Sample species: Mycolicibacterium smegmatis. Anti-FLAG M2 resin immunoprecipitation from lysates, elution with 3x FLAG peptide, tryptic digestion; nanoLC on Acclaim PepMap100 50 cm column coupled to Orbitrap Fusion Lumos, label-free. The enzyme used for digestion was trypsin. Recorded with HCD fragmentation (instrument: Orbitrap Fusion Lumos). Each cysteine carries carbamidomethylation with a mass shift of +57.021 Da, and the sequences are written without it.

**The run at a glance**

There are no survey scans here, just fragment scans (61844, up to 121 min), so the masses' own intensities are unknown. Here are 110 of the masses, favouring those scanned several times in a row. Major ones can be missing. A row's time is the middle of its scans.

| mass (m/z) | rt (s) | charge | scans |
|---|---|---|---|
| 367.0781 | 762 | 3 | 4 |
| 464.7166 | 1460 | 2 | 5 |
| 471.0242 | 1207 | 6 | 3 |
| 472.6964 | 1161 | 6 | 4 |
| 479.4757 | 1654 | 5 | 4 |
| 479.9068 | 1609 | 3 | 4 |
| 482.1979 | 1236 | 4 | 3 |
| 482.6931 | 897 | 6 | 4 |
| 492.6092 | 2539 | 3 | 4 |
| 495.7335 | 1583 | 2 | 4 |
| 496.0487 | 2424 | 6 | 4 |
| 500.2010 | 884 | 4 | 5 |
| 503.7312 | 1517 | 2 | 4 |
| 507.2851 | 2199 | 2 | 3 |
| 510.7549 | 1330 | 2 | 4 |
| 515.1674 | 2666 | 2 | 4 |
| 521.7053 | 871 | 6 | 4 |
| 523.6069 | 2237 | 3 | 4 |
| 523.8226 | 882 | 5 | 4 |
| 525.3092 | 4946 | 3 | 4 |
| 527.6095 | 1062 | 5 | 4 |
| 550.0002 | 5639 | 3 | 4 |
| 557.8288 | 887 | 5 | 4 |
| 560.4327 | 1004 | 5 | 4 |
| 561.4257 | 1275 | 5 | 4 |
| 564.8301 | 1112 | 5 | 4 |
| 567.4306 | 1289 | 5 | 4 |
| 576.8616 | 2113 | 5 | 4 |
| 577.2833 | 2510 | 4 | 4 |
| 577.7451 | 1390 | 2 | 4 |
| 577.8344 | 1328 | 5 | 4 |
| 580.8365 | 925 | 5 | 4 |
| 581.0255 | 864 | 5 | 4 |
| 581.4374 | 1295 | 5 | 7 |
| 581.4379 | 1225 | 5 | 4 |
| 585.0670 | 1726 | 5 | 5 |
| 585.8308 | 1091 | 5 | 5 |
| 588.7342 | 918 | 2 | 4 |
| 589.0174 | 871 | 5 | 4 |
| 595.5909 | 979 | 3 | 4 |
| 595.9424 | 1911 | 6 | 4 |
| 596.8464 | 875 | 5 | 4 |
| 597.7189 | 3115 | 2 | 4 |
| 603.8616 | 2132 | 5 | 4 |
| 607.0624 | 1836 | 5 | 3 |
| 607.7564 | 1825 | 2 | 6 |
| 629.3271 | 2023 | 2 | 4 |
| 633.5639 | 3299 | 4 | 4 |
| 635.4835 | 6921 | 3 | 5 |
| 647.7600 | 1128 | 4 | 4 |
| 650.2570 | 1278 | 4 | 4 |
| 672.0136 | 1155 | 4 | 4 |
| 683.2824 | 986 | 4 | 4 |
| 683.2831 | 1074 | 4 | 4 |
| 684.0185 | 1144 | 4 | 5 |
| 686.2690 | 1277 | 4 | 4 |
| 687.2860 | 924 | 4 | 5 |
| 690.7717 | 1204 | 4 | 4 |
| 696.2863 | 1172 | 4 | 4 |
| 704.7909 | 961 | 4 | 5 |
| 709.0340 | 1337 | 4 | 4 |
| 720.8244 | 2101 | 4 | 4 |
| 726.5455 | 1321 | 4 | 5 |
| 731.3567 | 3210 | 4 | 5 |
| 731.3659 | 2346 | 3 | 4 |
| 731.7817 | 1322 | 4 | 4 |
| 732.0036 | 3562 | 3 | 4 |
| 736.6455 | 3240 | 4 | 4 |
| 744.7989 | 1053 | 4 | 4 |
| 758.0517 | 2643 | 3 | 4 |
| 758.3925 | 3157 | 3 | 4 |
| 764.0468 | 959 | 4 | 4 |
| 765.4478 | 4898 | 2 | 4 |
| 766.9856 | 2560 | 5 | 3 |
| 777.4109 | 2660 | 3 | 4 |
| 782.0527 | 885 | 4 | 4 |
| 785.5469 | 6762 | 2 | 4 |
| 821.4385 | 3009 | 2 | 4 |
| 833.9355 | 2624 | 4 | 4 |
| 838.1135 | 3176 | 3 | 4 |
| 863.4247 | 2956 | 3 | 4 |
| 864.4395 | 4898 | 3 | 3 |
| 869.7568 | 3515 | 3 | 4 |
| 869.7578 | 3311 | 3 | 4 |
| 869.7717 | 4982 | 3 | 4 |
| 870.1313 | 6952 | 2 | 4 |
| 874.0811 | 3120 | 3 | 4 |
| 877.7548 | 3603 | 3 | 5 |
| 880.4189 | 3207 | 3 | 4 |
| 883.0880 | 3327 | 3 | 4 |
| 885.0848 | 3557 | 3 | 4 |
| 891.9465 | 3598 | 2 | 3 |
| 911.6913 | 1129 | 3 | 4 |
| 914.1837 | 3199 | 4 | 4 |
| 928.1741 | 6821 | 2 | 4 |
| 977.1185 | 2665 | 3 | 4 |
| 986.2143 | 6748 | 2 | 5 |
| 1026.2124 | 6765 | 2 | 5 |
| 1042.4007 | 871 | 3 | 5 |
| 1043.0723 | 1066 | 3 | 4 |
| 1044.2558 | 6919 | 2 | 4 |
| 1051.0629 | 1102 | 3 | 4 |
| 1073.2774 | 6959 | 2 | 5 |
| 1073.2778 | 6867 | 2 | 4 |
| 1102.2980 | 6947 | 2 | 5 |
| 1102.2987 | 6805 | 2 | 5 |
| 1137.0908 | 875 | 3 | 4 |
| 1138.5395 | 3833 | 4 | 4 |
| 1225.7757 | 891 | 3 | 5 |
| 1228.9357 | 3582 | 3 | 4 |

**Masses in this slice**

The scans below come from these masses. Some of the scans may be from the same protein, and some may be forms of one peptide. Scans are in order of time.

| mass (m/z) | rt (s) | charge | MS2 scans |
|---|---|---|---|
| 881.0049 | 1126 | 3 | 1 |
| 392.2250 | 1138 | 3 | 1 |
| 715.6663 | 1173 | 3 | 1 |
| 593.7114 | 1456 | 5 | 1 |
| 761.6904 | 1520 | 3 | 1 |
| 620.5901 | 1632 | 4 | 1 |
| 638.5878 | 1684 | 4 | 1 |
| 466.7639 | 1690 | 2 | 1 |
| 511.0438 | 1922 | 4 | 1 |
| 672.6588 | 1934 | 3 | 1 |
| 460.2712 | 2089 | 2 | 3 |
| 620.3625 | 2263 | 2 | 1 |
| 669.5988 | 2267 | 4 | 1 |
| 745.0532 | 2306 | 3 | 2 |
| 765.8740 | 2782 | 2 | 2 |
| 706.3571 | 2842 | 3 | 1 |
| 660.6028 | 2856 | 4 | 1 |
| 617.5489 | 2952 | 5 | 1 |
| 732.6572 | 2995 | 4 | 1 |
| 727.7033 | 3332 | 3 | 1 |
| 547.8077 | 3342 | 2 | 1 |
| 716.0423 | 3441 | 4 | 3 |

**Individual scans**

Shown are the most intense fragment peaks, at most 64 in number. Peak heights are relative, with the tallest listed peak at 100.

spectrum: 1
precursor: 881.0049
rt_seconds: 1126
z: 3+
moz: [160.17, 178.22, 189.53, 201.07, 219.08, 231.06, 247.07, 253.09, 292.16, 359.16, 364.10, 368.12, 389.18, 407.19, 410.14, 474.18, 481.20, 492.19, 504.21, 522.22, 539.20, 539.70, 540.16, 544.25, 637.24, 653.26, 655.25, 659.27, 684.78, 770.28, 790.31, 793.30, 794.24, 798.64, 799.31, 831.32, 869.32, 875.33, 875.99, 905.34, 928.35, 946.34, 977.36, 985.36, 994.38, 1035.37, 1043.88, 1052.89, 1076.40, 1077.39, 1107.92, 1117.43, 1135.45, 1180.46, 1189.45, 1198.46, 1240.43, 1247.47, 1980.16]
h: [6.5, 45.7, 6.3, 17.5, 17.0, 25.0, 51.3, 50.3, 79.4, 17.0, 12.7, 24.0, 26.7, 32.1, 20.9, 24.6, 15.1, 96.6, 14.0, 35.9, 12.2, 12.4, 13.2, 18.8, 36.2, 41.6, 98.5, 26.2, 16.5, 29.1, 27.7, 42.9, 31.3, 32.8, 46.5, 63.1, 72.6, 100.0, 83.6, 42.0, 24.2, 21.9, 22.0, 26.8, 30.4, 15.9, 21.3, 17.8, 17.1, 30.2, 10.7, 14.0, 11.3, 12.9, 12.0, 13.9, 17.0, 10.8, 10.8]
Match: no confident match

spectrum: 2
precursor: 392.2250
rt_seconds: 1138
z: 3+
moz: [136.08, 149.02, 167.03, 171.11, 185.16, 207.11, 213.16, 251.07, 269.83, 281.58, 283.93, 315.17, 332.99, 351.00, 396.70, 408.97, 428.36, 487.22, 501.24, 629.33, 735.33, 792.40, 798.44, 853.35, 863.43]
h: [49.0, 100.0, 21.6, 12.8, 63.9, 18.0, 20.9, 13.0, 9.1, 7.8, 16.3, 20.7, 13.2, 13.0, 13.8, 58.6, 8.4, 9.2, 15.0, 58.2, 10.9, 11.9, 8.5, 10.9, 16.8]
Match: VLVAYPDRNK (90%)
Source protein: Large ribosomal subunit protein uL24 (rplX, A0QSG0)
Identified fragments:
mz,ion
185.16,a(2)
629.33,y(5)
136.08,imm Y
213.16,b(2)
315.17,y(5)++
863.43,y(7)
396.70,y(6)++
171.11,int VA
792.40,y(6)

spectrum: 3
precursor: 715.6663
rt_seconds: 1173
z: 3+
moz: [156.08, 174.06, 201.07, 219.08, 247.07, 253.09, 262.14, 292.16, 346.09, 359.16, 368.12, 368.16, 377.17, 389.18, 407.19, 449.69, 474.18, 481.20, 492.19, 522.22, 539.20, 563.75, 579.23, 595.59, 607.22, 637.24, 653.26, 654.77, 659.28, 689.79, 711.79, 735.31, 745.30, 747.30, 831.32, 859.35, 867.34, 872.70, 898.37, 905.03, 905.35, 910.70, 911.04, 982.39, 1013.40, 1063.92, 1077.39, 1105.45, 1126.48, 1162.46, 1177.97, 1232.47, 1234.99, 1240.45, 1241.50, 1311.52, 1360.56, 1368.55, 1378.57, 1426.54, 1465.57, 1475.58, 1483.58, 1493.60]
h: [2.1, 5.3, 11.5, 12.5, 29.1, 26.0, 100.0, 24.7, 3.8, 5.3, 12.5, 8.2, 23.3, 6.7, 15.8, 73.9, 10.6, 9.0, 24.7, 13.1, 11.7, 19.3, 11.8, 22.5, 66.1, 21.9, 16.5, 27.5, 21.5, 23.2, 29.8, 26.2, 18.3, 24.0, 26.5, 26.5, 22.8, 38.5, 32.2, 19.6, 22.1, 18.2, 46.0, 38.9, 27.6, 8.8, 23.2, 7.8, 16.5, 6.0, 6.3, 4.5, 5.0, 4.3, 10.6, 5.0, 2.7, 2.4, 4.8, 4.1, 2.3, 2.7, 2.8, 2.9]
Match: unassigned

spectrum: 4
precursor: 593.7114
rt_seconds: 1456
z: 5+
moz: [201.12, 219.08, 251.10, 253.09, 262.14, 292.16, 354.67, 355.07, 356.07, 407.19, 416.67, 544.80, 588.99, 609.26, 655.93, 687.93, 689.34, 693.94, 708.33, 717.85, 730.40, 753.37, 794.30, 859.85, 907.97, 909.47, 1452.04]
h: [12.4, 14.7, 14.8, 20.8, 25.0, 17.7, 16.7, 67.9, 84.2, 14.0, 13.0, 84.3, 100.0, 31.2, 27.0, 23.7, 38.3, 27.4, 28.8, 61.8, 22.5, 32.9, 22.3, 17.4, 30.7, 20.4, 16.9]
Match: DHEVAGVGVTGKPVIAGSSDPAFRGKEQR (90%)
Source protein: OsmC-like protein (MSMEG_0552, A0QPX5)
Identified fragments:
mz,ion
544.80,y(9)++
717.85,y(13)++
689.34,y(12)++
753.37,y(14)++
609.26,b(6)
907.97,y(17)++
708.33,b(7)
730.40,b(15)++
253.09,b(2)
354.67,b(7)++
201.12,int VT

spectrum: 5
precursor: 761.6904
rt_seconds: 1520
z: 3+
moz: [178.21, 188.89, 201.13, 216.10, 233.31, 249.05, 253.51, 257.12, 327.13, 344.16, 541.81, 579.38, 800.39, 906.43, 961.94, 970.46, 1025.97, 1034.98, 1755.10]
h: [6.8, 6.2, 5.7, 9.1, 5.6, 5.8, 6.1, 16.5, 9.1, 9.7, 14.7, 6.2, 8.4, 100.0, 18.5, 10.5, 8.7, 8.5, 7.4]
Match: SQQQPDDESADALRQAAPEAR (90%)
Source protein: Glycerol-3-phosphate dehydrogenase (MSMEG_1736, A0QT70)
Identified fragments:
mz,ion
961.94,y(18)-NH3++
257.12,int QQ
541.81,y(10)++
970.46,y(18)++
344.16,b(3)
216.10,b(2)
327.13,b(3)-NH3
1025.97,y(19)-NH3++
800.39,y(15)++

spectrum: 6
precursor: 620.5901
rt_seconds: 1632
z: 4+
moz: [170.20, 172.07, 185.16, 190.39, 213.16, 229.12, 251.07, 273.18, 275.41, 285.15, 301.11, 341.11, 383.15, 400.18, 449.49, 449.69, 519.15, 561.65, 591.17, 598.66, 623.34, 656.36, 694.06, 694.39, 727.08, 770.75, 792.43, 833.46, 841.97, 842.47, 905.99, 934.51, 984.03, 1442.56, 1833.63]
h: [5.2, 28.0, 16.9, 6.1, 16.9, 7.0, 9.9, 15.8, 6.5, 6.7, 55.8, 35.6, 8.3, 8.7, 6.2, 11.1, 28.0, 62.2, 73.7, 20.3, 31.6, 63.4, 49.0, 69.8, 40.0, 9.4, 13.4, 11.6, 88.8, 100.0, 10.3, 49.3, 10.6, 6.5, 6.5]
Match: NGEVLVGQPAKNQAVTNVDRTIR (90%)
Source protein: Chaperone protein DnaK (dnaK, A0QQC8)
Identified fragments:
mz,ion
842.47,y(15)++ isotope
841.97,y(15)++
694.39,y(19)+++ isotope
656.36,y(18)+++
561.65,y(15)+++
301.11,b(3)
934.51,y(17)++
694.06,y(19)+++
727.08,y(20)+++
623.34,y(17)+++
172.07,b(2)
185.16,int VL-CO
213.16,int VL
273.18,y(4)++
833.46,y(15)-NH3++
984.03,y(18)++
905.99,y(16)++
400.18,b(4)
383.15,b(4)-NH3
229.12,int EV
285.15,int VGQ

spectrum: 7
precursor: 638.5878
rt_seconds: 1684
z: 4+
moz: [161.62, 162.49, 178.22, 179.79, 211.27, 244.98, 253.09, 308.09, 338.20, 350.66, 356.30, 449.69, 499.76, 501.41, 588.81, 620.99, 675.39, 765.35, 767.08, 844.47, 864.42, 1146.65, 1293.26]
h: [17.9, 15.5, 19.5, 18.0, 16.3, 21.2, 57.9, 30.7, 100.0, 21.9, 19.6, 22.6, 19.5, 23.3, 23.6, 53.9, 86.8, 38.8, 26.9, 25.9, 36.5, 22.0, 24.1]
Match: DHEVAGVGVTGKPVIAGSSDPAFRGK (60%)
Source protein: OsmC-like protein (MSMEG_0552, A0QPX5), if the peptide is right
Identified fragments:
mz,ion
338.20,y(6)++
675.39,y(6)
253.09,b(2)
765.35,b(8)
864.42,b(9)
767.08,y(24)+++

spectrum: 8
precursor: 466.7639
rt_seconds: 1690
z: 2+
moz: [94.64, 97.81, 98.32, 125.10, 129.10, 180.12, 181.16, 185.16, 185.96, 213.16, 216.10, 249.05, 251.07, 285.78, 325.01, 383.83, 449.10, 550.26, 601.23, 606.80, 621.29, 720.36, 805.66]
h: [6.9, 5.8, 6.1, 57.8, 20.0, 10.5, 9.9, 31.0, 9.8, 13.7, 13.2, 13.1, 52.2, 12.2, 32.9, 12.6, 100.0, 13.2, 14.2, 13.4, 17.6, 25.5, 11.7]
Against scan 2, this peptide measures about 242.14 Da lighter. Recurring here: scan 2's b(2). Moved by the same mass: scan 2's y(6) to 550.26 (y(4) here), y(7) to 621.29 (y(5) here).
Match: VLVAYPDR (75%)
Source protein: Large ribosomal subunit protein uL24 (rplX, A0QSG0), if the peptide is right
Identified fragments:
mz,ion
185.16,a(2)
720.36,y(6)
621.29,y(5)
213.16,b(2)
550.26,y(4)

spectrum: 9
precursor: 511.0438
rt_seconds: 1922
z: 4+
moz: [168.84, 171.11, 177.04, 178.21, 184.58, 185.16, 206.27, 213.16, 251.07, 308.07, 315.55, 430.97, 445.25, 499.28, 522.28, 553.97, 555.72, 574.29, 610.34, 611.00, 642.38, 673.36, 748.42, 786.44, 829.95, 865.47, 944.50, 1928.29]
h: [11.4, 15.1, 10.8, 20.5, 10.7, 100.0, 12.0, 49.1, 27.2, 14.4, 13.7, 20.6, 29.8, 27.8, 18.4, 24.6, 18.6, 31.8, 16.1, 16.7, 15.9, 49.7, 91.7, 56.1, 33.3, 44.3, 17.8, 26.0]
Against scan 2, the neutral mass is about 866.49 Da heavier. Recurring here: scan 2's b(2). Moved by the same mass, divided by the ion's charge: scan 2's y(5)++ to 748.42 (y(13)++ here), y(6)++ to 829.95 (y(14)++ here).
Match: VLVAYPDRNKVLVEGVNR (99%)
Source protein: Large ribosomal subunit protein uL24 (rplX, A0QSG0)
Identified fragments:
mz,ion
185.16,a(2)
748.42,y(13)++
786.44,y(7)
673.36,y(6)
213.16,b(2)
865.47,y(15)++
829.95,y(14)++
574.29,y(5)
445.25,y(4)
499.28,y(13)+++
610.34,y(16)+++
642.38,y(11)++
171.11,int VA

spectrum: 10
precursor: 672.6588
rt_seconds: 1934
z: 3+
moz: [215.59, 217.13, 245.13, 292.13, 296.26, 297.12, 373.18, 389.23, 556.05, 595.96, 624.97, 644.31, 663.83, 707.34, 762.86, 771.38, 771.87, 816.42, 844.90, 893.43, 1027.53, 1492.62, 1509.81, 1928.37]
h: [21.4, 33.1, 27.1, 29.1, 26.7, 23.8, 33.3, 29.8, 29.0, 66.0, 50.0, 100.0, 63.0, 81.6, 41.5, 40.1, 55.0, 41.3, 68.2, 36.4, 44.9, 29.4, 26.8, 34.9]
Match: (ac)-TSPFQSGQNPGKTPGSPMR (90%)
Source protein: Transmembrane protein (MSMEI_4935, I7GEP4)
Identified fragments:
mz,ion
644.31,y(6)
707.34,y(14)++
844.90,y(16)++
595.96,y(17)+++
663.83,y(13)++
771.87,y(15)++ isotope
624.97,y(18)+++
1027.53,y(10)
762.86,y(15)-NH3++
771.38,y(15)++
893.43,y(17)++
373.18,y(7)++
217.13,int PF-CO
245.13,int PF

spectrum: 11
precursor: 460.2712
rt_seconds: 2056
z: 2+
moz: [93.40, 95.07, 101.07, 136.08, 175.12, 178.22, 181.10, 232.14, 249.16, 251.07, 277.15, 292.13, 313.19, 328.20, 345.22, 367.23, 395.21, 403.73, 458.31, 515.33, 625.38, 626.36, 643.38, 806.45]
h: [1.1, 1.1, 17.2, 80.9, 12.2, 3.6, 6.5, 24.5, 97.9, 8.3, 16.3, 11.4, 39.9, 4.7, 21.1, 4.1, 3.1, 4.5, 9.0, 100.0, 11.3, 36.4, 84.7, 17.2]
Match: no confident match

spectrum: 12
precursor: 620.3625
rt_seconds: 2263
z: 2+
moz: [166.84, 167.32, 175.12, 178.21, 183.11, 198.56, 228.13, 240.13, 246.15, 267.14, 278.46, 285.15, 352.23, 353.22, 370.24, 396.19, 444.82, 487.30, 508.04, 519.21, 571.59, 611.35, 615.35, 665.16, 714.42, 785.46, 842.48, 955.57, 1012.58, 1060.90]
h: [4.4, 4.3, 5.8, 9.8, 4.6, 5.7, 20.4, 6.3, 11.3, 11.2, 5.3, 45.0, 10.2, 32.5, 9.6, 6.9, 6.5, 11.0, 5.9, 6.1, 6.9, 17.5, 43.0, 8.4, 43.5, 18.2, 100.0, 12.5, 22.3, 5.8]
Match: LNGLGAVQQIAR (99%)
Source protein: Protein translocase subunit SecD (secD, A0QWJ2)
Identified fragments:
mz,ion
842.48,y(8)
285.15,b(3)
714.42,y(6)
615.35,y(5)
1012.58,y(10)
228.13,b(2)
785.46,y(7)
611.35,parent-H2O++
955.57,y(9)
246.15,y(2)
267.14,b(3)-H2O
487.30,y(4)
175.12,y(1)

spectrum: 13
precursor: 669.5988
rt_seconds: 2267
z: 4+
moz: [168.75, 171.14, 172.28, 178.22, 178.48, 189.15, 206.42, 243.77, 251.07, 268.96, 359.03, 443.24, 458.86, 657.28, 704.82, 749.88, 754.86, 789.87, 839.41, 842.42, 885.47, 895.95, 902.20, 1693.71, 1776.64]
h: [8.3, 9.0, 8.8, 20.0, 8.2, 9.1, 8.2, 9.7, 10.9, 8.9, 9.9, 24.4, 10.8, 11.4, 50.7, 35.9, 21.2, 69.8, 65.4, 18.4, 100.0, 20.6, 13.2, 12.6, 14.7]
Match: RYRATGTDAEESAVAVLPAAETAVAR (60%)
Source protein: Transmembrane protein (MSMEI_0960, I7F798), if the peptide is right
Identified fragments:
mz,ion
885.47,y(9)
789.87,b(15)++
839.41,b(16)++
704.82,b(13)++
443.24,y(9)++
895.95,b(17)++

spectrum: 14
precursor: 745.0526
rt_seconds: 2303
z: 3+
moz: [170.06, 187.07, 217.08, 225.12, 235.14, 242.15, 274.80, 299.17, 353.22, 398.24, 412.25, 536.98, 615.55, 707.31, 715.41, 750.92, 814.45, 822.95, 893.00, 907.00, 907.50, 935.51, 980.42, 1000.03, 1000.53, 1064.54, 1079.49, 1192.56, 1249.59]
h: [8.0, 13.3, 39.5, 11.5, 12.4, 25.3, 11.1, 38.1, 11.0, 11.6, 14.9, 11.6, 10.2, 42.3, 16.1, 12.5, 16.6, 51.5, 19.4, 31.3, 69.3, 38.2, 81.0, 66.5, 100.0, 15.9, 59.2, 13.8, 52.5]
Match: VYTVLRERELGLASGPAGEES (90%)
Source protein: Large ribosomal subunit protein uL29 (rpmC, A0QSD9)
Identified fragments:
mz,ion
1000.53,b(19)++ isotope
1000.03,b(19)++
822.95,b(15)++
217.08,y(2)-H2O
935.51,b(18)++
907.00,b(17)++
814.45,b(15)-NH3++
715.41,b(12)++
1064.54,b(20)++
750.92,b(13)++
235.14,a(2)
Apparently also in the isolation window: LQGIVSWGSGCAQK [z=2] - b(2) 242.15, b(3) 299.17, b(4) 412.25, y(7) 707.31, y(9) 980.42, y(10) 1079.49, y(12) 1249.59

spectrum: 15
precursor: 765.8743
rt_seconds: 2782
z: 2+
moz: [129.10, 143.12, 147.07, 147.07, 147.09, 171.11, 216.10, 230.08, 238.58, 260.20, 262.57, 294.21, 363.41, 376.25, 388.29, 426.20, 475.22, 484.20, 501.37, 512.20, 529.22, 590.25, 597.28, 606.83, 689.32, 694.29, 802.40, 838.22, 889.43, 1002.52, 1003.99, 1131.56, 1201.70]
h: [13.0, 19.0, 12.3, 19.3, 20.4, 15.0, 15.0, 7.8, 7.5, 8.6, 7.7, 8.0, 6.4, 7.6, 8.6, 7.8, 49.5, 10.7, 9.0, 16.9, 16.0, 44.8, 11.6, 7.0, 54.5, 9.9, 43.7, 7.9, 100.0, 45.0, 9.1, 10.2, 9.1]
Match: GLDNELSLVDGQDR (99%)
Source protein: Porin MspA (mspA, A0QR29) (or a close relative)
Identified fragments:
mz,ion
889.43,y(8)
689.32,y(6)
475.22,y(4)
1002.52,y(9)
590.25,y(5)
802.40,y(7)
143.12,a(2)
512.20,b(5)-NH3
529.22,b(5)
171.11,b(2)
1131.56,y(10)
230.08,int DN

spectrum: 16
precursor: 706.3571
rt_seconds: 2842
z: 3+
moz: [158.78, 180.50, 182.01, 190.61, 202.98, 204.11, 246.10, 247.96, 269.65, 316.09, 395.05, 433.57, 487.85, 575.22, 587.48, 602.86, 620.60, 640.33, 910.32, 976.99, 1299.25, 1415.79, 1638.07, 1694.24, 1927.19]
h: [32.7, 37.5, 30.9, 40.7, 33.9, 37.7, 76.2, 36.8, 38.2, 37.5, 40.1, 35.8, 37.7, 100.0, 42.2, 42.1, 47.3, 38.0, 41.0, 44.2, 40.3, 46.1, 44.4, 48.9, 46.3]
Match: no confident match

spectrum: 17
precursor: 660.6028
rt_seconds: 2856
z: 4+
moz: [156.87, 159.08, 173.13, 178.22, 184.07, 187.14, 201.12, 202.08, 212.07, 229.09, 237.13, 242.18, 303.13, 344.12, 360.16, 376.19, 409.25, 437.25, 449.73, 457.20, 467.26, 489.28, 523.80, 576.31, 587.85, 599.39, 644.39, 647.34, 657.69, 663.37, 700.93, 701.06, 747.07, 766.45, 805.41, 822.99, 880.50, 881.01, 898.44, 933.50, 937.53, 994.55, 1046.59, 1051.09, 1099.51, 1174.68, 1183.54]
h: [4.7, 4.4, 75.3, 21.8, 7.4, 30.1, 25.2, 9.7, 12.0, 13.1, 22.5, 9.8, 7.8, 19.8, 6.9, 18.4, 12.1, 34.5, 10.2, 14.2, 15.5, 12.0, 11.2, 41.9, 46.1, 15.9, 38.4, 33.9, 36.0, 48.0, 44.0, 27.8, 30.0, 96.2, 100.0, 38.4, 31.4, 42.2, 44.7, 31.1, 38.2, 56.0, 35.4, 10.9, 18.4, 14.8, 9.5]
Match: ELSVHQVPFTPETAGLTLLVMNSR (60%)
Source protein: Galactokinase (galK, I7GBX6), if the peptide is right
Identified fragments:
mz,ion
1046.59,y(9)
933.50,y(8)
376.19,y(3)
467.26,y(8)++
523.80,y(9)++
Apparently also in the isolation window: SIVHPSYNSNTLNNDIMLIKLKSAASLNSR [z=5] - b(2) 201.12, b(4) 437.25, y(4) 489.28, y(8) 805.41, y(11) 1174.68

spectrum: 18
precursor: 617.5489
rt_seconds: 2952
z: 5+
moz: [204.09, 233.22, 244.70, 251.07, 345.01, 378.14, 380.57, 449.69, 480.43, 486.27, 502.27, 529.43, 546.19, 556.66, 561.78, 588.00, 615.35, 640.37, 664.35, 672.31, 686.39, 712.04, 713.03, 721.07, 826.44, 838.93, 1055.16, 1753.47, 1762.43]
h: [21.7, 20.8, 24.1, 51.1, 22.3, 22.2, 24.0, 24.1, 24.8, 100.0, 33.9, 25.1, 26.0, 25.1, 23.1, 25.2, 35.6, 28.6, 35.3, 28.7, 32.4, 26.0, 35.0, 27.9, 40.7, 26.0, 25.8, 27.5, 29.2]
Match: RLAEVAGELIDKLHTGGPAALPPLPHSAPR (60%)
Source protein: MutT/NUDIX family protein (MSMEI_6737, I7FW08), if the peptide is right
Identified fragments:
mz,ion
486.27,y(9)++
826.44,b(8)
664.35,y(6)
640.37,b(6)

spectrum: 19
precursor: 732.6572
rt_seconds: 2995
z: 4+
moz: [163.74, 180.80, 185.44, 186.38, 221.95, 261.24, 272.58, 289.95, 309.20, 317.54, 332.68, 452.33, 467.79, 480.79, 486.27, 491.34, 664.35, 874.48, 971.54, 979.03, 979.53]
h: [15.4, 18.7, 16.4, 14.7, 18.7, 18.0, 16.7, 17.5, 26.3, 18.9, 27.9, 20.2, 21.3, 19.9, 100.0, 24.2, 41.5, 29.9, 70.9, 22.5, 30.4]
Match: LAEVAGELIDKLHTGGPAALPPLPHSAPR (60%)
Source protein: MutT/NUDIX family protein (MSMEI_6737, I7FW08), if the peptide is right
Identified fragments:
mz,ion
486.27,y(9)++
971.54,y(9)
664.35,y(6)
979.53,b(20)++ isotope
874.48,y(8)
332.68,y(6)++
979.03,b(20)++

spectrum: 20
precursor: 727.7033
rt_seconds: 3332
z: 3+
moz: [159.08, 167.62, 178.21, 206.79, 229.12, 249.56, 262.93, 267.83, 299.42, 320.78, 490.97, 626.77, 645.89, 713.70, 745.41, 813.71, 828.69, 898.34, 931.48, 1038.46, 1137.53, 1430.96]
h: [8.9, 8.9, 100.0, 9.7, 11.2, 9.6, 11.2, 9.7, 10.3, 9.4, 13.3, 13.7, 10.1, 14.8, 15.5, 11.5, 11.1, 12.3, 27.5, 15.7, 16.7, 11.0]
Match: AGDTTRSWYVIDASDVVLGR (60%)
Source protein: Large ribosomal subunit protein uL13 (rplM, A0QSP8), if the peptide is right
Identified fragments:
mz,ion
931.48,y(9)
1137.53,b(10)
1038.46,b(9)
745.41,y(7)

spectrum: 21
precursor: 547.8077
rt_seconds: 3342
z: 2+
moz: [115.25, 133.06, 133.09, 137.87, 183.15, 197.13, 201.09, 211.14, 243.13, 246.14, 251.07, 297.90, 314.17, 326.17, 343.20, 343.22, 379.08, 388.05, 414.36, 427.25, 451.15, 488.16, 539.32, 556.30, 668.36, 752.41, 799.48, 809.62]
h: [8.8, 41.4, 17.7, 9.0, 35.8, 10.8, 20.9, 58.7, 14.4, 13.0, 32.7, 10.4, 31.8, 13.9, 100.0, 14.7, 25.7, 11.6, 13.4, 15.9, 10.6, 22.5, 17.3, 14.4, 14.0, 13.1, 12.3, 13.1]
Match: AEILEPVPLN (99%)
Source protein: Glycerol-3-phosphate dehydrogenase (MSMEG_1736, A0QT70)
Identified fragments:
mz,ion
343.20,y(3)
211.14,int PL
133.06,y(1)
183.15,int PL-CO
314.17,b(3)
201.09,b(2)
539.32,y(5)
427.25,b(4)
243.13,int EI
556.30,b(5)
668.36,y(6)
326.17,y(3)-NH3
752.41,b(7)
246.14,y(2)
197.13,int PV

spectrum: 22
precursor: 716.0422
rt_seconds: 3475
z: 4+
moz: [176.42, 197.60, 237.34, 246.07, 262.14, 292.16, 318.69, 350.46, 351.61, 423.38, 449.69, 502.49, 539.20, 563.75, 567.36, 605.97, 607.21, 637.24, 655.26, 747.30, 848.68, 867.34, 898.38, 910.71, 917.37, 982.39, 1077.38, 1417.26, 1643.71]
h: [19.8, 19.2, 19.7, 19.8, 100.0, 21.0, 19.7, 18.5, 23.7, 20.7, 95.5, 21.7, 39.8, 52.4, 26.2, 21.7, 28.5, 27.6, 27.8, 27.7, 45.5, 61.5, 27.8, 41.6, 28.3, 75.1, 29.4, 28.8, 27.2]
Match: no confident match

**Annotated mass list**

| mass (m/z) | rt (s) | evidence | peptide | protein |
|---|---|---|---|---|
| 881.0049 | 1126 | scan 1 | unassigned | - |
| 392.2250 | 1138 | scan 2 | VLVAYPDRNK | rplX |
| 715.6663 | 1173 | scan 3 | unassigned | - |
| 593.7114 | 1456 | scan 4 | DHEVAGVGVTGKPVIAGSSDPAFRGKEQR | OsmC-like protein (A0QPX5) |
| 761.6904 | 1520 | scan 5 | SQQQPDDESADALRQAAPEAR | Glycerol-3-phosphate dehydrogenase (A0QT70) |
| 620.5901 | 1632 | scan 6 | NGEVLVGQPAKNQAVTNVDRTIR | dnaK |
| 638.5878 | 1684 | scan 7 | DHEVAGVGVTGKPVIAGSSDPAFRGK (uncertain) | OsmC-like protein (A0QPX5), if the peptide is right |
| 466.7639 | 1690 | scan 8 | VLVAYPDR (uncertain) | rplX, if the peptide is right |
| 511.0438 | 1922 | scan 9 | VLVAYPDRNKVLVEGVNR | rplX |
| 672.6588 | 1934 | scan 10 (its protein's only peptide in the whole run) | (ac)-TSPFQSGQNPGKTPGSPMR | Transmembrane protein (I7GEP4) (rests on one peptide) |
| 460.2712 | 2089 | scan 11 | unassigned | - |
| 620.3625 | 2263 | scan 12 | LNGLGAVQQIAR | secD |
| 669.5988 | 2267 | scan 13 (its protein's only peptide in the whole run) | RYRATGTDAEESAVAVLPAAETAVAR (uncertain) | Transmembrane protein (I7F798), if the peptide is right (rests on one peptide) |
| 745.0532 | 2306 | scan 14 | VYTVLRERELGLASGPAGEES | rpmC |
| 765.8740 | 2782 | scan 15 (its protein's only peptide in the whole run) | GLDNELSLVDGQDR | mspA (or a close relative) (rests on one peptide) |
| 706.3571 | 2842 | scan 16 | unassigned | - |
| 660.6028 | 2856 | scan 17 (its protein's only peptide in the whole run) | ELSVHQVPFTPETAGLTLLVMNSR (uncertain) | galK, if the peptide is right (rests on one peptide) |
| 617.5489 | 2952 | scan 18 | RLAEVAGELIDKLHTGGPAALPPLPHSAPR (uncertain) | MutT/NUDIX family protein (I7FW08), if the peptide is right |
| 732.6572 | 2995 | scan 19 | LAEVAGELIDKLHTGGPAALPPLPHSAPR (uncertain) | MutT/NUDIX family protein (I7FW08), if the peptide is right |
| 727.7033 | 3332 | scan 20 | AGDTTRSWYVIDASDVVLGR (uncertain) | rplM, if the peptide is right |
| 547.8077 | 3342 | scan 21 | AEILEPVPLN | Glycerol-3-phosphate dehydrogenase (A0QT70) |
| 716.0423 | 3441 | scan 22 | unassigned | - |

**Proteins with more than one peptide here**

- Scans 2 and 9: 2 peptides of Large ribosomal subunit protein uL24 (rplX, A0QSG0). These scans cover residues 23-40 of its 105 residues. Scan 8 may belong here too.
- Scans 5 and 21: 2 peptides of Glycerol-3-phosphate dehydrogenase (MSMEG_1736, A0QT70). These scans cover residues 551-581 of its 581 residues.